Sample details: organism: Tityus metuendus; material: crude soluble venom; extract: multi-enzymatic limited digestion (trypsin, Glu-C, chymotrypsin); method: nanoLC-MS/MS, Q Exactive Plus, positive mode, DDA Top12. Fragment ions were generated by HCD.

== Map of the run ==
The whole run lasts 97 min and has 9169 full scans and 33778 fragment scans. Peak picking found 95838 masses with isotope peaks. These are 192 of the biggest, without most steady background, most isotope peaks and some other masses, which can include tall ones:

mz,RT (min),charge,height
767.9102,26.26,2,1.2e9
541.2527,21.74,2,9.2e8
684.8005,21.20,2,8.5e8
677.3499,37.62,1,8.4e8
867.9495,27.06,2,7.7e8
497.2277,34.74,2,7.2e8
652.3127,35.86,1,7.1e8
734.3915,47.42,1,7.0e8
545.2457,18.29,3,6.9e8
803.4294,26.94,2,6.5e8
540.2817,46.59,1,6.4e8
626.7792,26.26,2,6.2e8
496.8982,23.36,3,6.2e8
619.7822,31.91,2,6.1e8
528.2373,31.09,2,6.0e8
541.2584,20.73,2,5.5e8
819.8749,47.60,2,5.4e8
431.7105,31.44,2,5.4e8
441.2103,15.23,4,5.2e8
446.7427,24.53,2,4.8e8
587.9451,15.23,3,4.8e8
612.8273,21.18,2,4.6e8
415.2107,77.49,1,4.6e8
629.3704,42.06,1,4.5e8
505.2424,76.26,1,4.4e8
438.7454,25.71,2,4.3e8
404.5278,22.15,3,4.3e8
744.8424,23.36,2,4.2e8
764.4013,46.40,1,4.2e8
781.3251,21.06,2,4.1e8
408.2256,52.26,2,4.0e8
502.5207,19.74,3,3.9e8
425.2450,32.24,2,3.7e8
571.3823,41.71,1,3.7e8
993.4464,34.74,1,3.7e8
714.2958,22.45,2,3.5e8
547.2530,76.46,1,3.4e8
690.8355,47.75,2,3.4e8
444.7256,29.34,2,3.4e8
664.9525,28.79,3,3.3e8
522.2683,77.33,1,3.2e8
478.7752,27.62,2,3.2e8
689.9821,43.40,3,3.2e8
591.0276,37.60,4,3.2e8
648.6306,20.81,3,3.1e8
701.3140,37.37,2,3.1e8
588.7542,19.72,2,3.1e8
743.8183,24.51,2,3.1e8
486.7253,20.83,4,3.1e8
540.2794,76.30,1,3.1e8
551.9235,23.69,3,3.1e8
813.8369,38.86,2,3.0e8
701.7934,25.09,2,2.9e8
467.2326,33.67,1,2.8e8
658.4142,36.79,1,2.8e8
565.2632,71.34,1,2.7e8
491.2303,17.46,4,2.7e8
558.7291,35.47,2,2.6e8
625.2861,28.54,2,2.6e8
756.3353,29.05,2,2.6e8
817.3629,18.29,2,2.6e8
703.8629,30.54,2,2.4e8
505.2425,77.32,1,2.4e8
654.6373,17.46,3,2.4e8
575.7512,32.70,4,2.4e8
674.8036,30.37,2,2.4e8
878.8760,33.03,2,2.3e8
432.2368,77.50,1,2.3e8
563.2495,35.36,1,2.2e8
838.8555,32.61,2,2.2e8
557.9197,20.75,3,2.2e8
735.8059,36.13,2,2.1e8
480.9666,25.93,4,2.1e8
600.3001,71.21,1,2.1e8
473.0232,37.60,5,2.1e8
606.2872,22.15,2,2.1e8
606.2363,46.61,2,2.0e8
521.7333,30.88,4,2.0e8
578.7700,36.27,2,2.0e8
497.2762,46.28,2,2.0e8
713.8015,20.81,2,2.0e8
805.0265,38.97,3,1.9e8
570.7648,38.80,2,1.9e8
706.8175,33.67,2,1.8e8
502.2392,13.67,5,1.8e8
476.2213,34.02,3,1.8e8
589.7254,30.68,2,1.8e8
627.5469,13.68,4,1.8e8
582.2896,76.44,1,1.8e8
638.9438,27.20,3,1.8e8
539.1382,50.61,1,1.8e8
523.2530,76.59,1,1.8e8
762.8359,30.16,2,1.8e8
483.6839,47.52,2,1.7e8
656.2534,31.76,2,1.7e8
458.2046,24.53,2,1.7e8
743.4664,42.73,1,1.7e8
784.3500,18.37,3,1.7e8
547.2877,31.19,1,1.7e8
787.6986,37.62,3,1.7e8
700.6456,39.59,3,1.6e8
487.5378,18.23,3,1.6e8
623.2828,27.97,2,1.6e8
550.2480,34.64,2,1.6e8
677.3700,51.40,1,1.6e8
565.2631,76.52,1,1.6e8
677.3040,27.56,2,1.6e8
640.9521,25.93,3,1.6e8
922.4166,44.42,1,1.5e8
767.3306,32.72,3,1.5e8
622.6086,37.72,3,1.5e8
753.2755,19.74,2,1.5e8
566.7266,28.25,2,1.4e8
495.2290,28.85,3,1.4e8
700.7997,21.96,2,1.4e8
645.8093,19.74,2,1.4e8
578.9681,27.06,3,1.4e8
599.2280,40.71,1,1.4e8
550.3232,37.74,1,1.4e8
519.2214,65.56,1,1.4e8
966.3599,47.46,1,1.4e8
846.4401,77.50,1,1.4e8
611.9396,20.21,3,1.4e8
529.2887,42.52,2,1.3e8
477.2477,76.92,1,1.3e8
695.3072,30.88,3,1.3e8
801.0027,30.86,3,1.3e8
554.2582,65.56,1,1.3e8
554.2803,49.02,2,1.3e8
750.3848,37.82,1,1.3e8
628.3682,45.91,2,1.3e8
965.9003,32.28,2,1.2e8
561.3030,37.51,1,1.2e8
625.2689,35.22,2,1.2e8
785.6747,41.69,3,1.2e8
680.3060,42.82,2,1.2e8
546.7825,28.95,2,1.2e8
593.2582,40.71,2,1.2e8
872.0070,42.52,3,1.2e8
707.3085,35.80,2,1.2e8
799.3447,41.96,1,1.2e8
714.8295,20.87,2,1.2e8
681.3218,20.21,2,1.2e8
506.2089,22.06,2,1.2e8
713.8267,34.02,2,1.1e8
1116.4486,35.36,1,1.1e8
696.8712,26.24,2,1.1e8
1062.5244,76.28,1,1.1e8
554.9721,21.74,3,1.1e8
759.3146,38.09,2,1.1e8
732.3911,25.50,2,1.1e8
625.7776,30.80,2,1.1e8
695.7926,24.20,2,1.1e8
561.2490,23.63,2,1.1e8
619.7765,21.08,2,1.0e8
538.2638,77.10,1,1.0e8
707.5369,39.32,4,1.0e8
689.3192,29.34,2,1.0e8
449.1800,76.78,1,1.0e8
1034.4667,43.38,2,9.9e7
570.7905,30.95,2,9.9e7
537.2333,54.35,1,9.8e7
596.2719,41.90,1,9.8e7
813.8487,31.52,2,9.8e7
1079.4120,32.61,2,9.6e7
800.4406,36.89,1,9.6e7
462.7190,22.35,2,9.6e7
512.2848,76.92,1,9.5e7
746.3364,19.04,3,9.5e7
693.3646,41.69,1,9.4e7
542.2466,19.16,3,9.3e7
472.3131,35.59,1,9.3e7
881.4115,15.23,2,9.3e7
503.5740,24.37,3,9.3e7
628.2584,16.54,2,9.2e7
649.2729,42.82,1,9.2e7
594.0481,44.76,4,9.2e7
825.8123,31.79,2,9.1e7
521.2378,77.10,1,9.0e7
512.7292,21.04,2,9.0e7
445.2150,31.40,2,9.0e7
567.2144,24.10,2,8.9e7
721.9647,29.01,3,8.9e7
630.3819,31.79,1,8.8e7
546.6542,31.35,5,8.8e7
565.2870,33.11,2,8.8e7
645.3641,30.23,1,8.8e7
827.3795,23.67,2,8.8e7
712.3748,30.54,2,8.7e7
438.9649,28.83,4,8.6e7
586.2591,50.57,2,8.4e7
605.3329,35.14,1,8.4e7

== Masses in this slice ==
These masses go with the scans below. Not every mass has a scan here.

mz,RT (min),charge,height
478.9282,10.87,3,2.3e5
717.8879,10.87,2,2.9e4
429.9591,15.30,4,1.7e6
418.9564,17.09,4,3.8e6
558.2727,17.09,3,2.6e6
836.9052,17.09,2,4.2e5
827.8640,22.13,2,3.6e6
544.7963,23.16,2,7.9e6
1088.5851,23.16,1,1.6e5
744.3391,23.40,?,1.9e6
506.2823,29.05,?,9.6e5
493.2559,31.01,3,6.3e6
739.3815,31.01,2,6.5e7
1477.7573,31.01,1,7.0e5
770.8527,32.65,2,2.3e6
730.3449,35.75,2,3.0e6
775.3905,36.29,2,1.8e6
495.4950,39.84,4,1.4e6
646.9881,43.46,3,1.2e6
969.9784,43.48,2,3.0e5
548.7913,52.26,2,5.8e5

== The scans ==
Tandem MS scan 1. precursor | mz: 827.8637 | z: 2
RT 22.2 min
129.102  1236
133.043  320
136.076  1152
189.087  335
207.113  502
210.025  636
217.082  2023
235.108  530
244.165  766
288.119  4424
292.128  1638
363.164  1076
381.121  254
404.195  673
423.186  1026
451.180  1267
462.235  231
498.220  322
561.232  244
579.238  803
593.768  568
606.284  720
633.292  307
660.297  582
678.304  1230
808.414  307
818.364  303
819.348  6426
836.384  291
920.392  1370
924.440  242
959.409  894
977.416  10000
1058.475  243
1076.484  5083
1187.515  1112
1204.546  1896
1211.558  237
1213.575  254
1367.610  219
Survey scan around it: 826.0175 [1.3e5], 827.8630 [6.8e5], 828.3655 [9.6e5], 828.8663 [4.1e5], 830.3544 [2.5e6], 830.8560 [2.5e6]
Likeliest peptide: SEAYQVGTPCSACPKN (90%)
Peak labels: 819.348 is y8, 920.392 is y9, 977.416 is y10, 1076.484 is y11, 1204.546 is y12, 1367.610 is y13, 217.082 is b2, 288.119 is b3, 451.180 is b4, 579.238 is b5, 678.304 is b6, 836.384 is b8, 959.409 is y10-18, 1058.475 is y11-18, 1187.515 is y12-17, 593.768 is y12-18^2, 561.232 is b5-18, 660.297 is b6-18, 818.364 is b8-18, 189.087 is a2, 423.186 is a4, 207.113 is int AY-28, 235.108 is int AY, 292.128 is int YQ, 363.164 is int AYQ, 462.235 is int AYQV, 136.076 is Y immonium

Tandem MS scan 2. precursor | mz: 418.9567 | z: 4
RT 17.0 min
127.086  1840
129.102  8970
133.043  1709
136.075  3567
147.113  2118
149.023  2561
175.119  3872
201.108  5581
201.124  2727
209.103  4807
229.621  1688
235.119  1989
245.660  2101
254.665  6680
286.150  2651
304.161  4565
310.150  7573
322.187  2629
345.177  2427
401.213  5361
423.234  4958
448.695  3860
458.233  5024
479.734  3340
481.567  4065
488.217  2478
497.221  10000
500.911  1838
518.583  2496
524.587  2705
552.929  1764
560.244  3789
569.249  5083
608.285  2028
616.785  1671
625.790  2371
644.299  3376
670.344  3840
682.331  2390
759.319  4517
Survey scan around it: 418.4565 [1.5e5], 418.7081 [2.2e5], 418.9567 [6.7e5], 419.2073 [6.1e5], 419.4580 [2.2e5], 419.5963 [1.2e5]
Likeliest peptide: TAHLIGSPHDGEGPER (99%)
Peak labels: 175.119 is y1, 304.161 is y2, 401.213 is y3, 201.108 is y3^2, 458.233 is y4, 229.621 is y4^2, 644.299 is y6, 759.319 is y7, 448.695 is y8^2, 497.221 is y9^2, 569.249 is y11^2, 625.790 is y12^2, 682.331 is y13^2, 500.911 is y14^3, 524.587 is y15^3, 310.150 is b3, 423.234 is b4, 608.285 is b12^2, 286.150 is y2-18, 488.217 is y9-18^2, 560.244 is y11-18^2, 616.785 is y12-18^2, 209.103 is int AH, 235.119 is int PH, 322.187 is int AHL

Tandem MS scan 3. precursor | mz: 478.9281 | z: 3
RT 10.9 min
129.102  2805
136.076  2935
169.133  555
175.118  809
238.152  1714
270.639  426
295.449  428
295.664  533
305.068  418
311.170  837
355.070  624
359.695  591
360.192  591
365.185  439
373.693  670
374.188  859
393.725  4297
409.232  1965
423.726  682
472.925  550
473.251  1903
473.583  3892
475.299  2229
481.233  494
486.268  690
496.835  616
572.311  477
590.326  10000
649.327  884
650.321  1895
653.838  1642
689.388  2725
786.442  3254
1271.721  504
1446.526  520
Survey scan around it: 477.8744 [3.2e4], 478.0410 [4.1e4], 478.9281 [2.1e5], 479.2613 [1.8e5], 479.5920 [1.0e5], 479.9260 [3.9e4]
Likeliest peptide: KKNDYPVDTAKR (99%)
Peak labels: 175.118 is y1, 475.299 is y4, 238.152 is y4^2, 590.326 is y5, 295.664 is y5^2, 689.388 is y6, 786.442 is y7, 393.725 is y7^2, 653.838 is y11^2, 129.102 is b2^2, 486.268 is b4, 649.327 is b5, 373.693 is b6^2, 572.311 is y5-18, 365.185 is b6-17^2, 472.925 is parent-18^3, 473.251 is parent-17^3, 360.192 is int YPV, 136.076 is Y immonium

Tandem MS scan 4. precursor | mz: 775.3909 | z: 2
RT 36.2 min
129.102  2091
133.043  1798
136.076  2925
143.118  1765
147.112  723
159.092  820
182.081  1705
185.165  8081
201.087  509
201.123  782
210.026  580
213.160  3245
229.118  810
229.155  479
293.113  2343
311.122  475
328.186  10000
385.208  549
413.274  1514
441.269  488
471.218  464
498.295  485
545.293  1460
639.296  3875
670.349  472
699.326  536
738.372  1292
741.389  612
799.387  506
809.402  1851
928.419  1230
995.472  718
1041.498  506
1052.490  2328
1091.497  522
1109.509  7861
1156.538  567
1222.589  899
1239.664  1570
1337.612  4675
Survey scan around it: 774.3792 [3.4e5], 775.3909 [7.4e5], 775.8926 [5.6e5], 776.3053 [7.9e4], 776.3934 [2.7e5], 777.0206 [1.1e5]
Likeliest peptide: VIDLGGGEAVKAEEY (99%)
Peak labels: 182.081 is y1, 311.122 is y2, 639.296 is y5, 738.372 is y6, 809.402 is y7, 995.472 is y9, 1052.490 is y10, 1109.509 is y11, 1222.589 is y12, 1337.612 is y13, 213.160 is b2, 328.186 is b3, 441.269 is b4, 498.295 is b5, 741.389 is b8, 1239.664 is b13, 293.113 is y2-18, 1091.497 is y11-18, 185.165 is a2, 413.274 is a4, 201.087 is int EA, 201.123 is int ID-28, 229.118 is int ID, 136.076 is Y immonium

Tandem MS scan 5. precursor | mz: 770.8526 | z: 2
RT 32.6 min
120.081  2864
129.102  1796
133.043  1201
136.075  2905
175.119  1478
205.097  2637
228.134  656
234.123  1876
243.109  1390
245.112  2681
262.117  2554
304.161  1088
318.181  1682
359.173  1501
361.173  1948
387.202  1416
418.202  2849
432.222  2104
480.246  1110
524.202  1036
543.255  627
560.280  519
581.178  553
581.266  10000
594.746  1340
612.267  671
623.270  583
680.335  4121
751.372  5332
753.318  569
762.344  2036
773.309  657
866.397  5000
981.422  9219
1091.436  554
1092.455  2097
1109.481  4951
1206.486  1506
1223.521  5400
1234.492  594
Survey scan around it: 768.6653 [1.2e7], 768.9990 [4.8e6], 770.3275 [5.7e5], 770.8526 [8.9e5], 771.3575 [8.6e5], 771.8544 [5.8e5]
Likeliest peptide: FGLNQDDAVYNER (99%)
Peak labels: 175.119 is y1, 304.161 is y2, 418.202 is y3, 581.266 is y4, 680.335 is y5, 751.372 is y6, 866.397 is y7, 981.422 is y8, 1109.481 is y9, 1223.521 is y10, 612.267 is y10^2, 205.097 is b2, 318.181 is b3, 432.222 is b4, 560.280 is b5, 1092.455 is y9-17, 1206.486 is y10-17, 543.255 is b5-17, 773.309 is b7-17, 762.344 is parent-17^2, 228.134 is int LN, 243.109 is int NQ, 120.081 is F immonium, 136.075 is Y immonium

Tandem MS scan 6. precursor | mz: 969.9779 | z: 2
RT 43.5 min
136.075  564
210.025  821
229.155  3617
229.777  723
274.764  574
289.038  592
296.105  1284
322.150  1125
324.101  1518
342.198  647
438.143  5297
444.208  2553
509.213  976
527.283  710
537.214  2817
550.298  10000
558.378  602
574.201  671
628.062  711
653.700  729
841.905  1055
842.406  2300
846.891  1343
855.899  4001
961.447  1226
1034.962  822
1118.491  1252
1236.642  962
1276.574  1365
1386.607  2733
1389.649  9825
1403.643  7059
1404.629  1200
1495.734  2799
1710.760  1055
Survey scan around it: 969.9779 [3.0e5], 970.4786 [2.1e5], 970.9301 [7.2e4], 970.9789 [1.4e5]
Likeliest peptide: KADEPSFIDDSAIPSHPL (90%)
Peak labels: 229.155 is y2, 550.298 is y5, 1495.734 is y14, 444.208 is b4, 1118.491 is b10, 1276.574 is b12, 1389.649 is b13, 855.899 is b16^2, 846.891 is b16-18^2, 961.447 is parent-17^2, 322.150 is int PSH

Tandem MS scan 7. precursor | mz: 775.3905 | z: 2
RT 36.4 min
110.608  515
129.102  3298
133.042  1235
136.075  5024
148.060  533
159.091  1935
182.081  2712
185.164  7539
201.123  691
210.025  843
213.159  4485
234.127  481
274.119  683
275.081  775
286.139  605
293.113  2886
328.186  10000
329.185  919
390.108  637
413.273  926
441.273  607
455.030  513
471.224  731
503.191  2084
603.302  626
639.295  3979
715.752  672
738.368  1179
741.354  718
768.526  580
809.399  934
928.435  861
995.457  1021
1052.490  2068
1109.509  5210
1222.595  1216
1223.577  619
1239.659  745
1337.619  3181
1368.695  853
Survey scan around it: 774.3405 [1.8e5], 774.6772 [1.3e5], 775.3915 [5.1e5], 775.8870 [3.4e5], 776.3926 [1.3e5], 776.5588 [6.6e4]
The same precursor as scan 4 and at about the same time. The peaks in common include scan 4's y5, y6, y7, y9, y10, y11, y12 and y13.
Likeliest peptide: VIDLGGGEAVKAEEY (99%)
Peak labels: 182.081 is y1, 639.295 is y5, 738.368 is y6, 809.399 is y7, 995.457 is y9, 1052.490 is y10, 1109.509 is y11, 1222.595 is y12, 1337.619 is y13, 213.159 is b2, 328.186 is b3, 441.273 is b4, 1239.659 is b13, 1368.695 is b14, 293.113 is y2-18, 185.164 is a2, 413.273 is a4, 286.139 is int DLG, 136.075 is Y immonium

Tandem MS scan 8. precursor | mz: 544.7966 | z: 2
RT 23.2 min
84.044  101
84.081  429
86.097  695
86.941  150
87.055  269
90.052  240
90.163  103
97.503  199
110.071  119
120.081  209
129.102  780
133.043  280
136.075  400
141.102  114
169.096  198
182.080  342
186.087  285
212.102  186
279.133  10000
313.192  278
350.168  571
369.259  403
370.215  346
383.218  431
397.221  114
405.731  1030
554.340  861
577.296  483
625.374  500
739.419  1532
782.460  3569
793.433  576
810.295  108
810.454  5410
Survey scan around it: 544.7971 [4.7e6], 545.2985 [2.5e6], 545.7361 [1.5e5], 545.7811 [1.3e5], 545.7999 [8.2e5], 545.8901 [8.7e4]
Likeliest peptide: RLVGQANAPY (95%)
Peak labels: 182.080 is y1, 279.133 is y2, 350.168 is y3, 369.259 is b3, 554.340 is b5, 625.374 is b6, 313.192 is b6^2, 739.419 is b7, 370.215 is b7^2, 810.454 is b8, 405.731 is b8^2, 793.433 is b8-17, 397.221 is b8-17^2, 782.460 is a8, 141.102 is int AP-28, 169.096 is int AP, 186.087 is int GQ, 84.044 is Q-17 immonium, 86.097 is L/I immonium, 87.055 is N immonium, 136.075 is Y immonium

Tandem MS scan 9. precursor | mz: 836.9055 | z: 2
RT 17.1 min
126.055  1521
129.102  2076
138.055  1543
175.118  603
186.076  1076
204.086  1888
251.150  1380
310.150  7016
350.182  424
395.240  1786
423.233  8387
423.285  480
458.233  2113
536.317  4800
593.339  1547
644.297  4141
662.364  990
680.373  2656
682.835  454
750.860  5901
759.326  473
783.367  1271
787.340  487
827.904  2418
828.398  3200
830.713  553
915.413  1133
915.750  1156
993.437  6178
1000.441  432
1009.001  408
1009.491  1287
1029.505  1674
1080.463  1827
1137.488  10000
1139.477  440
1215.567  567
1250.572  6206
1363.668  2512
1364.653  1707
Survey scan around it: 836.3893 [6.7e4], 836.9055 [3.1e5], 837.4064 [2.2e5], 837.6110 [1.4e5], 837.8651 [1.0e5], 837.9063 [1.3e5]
Same neutral mass as scan 2, in a different charge state and at about the same time. The peaks in common include that scan's b3, b4, y1, y4, y6 and y7.
Likeliest peptide: TAHLIGSPHDGEGPER (99%)
Peak labels: 175.118 is y1, 458.233 is y4, 644.297 is y6, 759.326 is y7, 993.437 is y9, 1080.463 is y10, 1137.488 is y11, 1250.572 is y12, 750.860 is y14^2, 310.150 is b3, 423.233 is b4, 536.317 is b5, 593.339 is b6, 680.373 is b7, 1029.505 is b10, 1215.567 is b12, 662.364 is b7-18, 395.240 is a4, 827.904 is parent-18^2, 251.150 is int HL

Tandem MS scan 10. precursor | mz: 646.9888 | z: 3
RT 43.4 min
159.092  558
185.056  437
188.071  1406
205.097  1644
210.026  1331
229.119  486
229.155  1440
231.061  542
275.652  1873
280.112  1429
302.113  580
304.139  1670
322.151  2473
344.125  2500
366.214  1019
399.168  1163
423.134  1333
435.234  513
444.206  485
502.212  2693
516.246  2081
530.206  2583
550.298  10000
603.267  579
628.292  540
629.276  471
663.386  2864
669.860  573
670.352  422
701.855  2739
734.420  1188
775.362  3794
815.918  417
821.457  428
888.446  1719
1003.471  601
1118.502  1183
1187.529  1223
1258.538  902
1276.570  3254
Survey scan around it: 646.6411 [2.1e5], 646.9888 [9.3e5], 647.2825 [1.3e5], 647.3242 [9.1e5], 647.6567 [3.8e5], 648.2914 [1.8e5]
The same neutral mass as scan 6, in a different charge state and at about the same time. Recurring here: that scan's b4, b10, b12, y2 and y5.
Likeliest peptide: KADEPSFIDDSAIPSHPL (99%)
Peak labels: 229.155 is y2, 366.214 is y3, 550.298 is y5, 275.652 is y5^2, 663.386 is y6, 734.420 is y7, 821.457 is y8, 444.206 is b4, 628.292 is b6, 775.362 is b7, 888.446 is b8, 1003.471 is b9, 1118.502 is b10, 603.267 is b11^2, 1276.570 is b12, 435.234 is y4-18, 1187.529 is b11-18, 229.119 is int ID, 231.061 is int DD, 304.139 is int PSH-18, 322.151 is int PSH

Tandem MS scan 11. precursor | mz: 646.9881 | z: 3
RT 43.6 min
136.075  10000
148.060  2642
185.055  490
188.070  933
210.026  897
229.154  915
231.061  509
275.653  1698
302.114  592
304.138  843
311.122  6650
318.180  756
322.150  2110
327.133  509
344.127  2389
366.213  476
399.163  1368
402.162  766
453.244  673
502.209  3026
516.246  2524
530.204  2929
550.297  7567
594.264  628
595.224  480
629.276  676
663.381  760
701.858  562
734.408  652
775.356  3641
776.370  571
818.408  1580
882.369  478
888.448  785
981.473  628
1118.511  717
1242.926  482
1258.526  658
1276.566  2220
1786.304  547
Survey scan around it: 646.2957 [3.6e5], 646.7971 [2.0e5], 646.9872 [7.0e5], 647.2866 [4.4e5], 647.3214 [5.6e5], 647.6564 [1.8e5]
The same neutral mass as scan 6, in a different charge state and at about the same time. The peaks in common include that scan's b10, b12, y2 and y5.
Likeliest peptide: KADEPSFIDDSAIPSHPL (99%)
Peak labels: 229.154 is y2, 366.213 is y3, 453.244 is y4, 550.297 is y5, 275.653 is y5^2, 663.381 is y6, 734.408 is y7, 775.356 is b7, 888.448 is b8, 1118.511 is b10, 1276.566 is b12, 594.264 is b11-18^2, 304.138 is int PSH-18, 322.150 is int PSH

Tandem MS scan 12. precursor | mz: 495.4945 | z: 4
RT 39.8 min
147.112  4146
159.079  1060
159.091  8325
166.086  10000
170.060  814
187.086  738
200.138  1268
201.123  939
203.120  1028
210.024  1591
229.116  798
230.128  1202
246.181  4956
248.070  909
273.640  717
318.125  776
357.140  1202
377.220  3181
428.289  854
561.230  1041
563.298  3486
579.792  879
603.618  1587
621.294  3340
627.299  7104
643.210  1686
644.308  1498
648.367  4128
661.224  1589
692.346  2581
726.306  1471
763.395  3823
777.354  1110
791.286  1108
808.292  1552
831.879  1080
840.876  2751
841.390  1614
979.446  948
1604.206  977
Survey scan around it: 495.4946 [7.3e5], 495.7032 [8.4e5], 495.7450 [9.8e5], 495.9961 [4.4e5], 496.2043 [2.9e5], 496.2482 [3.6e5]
Likeliest peptide: VAKEEWEKSAEEWMVK (99%)
Peak labels: 147.112 is y1, 246.181 is y2, 377.220 is y3, 563.298 is y4, 692.346 is y5, 979.446 is y8, 840.876 is y13^2, 603.618 is y14^3, 627.299 is y15^3, 579.792 is b10^2, 644.308 is b11^2, 273.640 is y4-17^2, 831.879 is y13-18^2, 200.138 is int AK, 318.125 is int WM, 159.091 is W immonium

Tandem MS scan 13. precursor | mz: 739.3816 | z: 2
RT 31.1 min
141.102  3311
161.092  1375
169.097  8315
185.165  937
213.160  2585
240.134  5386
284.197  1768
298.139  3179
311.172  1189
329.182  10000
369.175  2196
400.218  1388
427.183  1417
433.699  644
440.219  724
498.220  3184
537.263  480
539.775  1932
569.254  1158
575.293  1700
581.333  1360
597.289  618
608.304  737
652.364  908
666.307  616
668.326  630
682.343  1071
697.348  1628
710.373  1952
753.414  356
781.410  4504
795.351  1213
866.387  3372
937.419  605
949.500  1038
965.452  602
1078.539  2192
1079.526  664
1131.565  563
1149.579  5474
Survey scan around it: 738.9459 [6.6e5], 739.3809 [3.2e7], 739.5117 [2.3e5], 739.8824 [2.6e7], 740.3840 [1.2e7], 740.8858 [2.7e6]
Likeliest peptide: VLAPAEEAPAEAPAAA (99%)
Peak labels: 161.092 is y2, 329.182 is y4, 400.218 is y5, 697.348 is y8, 213.160 is b2, 284.197 is b3, 581.333 is b6, 710.373 is b7, 781.410 is b8, 949.500 is b10, 1078.539 is b11, 1149.579 is b12, 311.172 is y4-18, 1131.565 is b12-18, 185.165 is a2, 753.414 is a8, 141.102 is int AP-28, 169.097 is int AP, 240.134 is int APA, 298.139 is int PAE, 369.175 is int APAE, 427.183 is int PAEE, 498.220 is int PAEEA, 537.263 is int PAEAPA

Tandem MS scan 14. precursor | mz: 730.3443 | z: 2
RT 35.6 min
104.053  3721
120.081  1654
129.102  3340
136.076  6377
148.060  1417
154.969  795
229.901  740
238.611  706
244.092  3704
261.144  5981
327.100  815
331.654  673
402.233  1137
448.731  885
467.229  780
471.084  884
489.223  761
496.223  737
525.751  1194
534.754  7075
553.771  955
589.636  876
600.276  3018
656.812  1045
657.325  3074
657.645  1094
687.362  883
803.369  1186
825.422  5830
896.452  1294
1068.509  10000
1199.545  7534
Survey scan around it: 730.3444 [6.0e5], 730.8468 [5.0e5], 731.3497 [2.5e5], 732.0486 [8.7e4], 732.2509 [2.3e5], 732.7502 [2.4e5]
Likeliest peptide: DQSGRLPAAGDMLE (99%)
Peak labels: 148.060 is y1, 261.144 is y2, 803.369 is y8, 244.092 is b2, 657.325 is b6, 825.422 is b8, 896.452 is b9, 448.731 is b9^2, 1068.509 is b11, 534.754 is b11^2, 1199.545 is b12, 600.276 is b12^2, 656.812 is b13^2, 525.751 is b11-18^2, 104.053 is M immonium

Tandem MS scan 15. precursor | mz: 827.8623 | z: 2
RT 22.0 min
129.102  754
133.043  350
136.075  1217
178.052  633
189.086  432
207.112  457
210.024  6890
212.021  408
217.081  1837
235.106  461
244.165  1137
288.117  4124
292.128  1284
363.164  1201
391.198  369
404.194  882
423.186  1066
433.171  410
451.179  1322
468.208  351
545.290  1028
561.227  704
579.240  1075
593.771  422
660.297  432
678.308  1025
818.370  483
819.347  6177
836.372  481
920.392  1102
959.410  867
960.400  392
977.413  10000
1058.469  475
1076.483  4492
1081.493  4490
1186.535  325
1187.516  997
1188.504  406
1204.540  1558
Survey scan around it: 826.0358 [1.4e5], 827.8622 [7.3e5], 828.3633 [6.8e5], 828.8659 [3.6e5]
The same precursor as scan 1 and at about the same time. The peaks in common include that scan's b5, b6, b8, y8, y9, y10, y11 and y12.
Likeliest peptide: SEAYQVGTPCSACPKN (90%)
Peak labels: 819.347 is y8, 920.392 is y9, 977.413 is y10, 1076.483 is y11, 1204.540 is y12, 217.081 is b2, 288.117 is b3, 451.179 is b4, 579.240 is b5, 678.308 is b6, 836.372 is b8, 959.410 is y10-18, 1058.469 is y11-18, 1186.535 is y12-18, 1187.516 is y12-17, 593.771 is y12-18^2, 433.171 is b4-18, 561.227 is b5-18, 660.297 is b6-18, 818.370 is b8-18, 189.086 is a2, 423.186 is a4, 207.112 is int AY-28, 235.106 is int AY, 292.128 is int YQ, 363.164 is int AYQ, 391.198 is int YQV, 136.075 is Y immonium

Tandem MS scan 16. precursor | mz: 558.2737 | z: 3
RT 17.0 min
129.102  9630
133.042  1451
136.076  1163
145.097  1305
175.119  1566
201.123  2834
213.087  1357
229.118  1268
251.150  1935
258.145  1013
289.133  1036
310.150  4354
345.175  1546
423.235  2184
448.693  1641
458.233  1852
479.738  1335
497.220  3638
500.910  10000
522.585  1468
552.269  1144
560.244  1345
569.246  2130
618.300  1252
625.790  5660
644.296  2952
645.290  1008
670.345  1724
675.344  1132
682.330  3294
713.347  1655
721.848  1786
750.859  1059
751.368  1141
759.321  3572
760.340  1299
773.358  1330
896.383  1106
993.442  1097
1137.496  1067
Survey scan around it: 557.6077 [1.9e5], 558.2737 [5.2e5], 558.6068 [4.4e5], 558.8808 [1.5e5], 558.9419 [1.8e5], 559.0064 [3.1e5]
The same neutral mass as scan 2, at another charge and at about the same time. Recurring here: scan 2's y6, y7, y8^2, y9^2, y11^2, y12^2, y13^2 and y14^3.
Likeliest peptide: TAHLIGSPHDGEGPER (99%)
Peak labels: 175.119 is y1, 458.233 is y4, 644.296 is y6, 759.321 is y7, 896.383 is y8, 448.693 is y8^2, 993.442 is y9, 497.220 is y9^2, 1137.496 is y11, 569.246 is y11^2, 625.790 is y12^2, 682.330 is y13^2, 750.859 is y14^2, 500.910 is y14^3, 310.150 is b3, 423.235 is b4, 560.244 is y11-18^2, 145.097 is a2, 552.269 is parent-18^3, 251.150 is int HL, 258.145 is int IGS, 751.368 is y14^2 isotope

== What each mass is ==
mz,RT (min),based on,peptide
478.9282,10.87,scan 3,KKNDYPVDTAKR
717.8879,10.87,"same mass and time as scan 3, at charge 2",KKNDYPVDTAKR
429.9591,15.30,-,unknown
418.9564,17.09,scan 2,TAHLIGSPHDGEGPER
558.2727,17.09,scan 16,TAHLIGSPHDGEGPER
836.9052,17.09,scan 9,TAHLIGSPHDGEGPER
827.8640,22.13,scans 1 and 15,SEAYQVGTPCSACPKN
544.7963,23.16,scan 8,RLVGQANAPY
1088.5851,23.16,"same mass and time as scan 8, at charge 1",RLVGQANAPY
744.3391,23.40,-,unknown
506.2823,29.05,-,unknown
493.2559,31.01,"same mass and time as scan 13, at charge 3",VLAPAEEAPAEAPAAA
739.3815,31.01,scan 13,VLAPAEEAPAEAPAAA
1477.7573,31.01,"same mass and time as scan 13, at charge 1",VLAPAEEAPAEAPAAA
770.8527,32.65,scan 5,FGLNQDDAVYNER
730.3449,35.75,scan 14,DQSGRLPAAGDMLE
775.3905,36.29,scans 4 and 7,VIDLGGGEAVKAEEY
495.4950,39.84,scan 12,VAKEEWEKSAEEWMVK
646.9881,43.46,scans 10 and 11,KADEPSFIDDSAIPSHPL
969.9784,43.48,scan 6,KADEPSFIDDSAIPSHPL
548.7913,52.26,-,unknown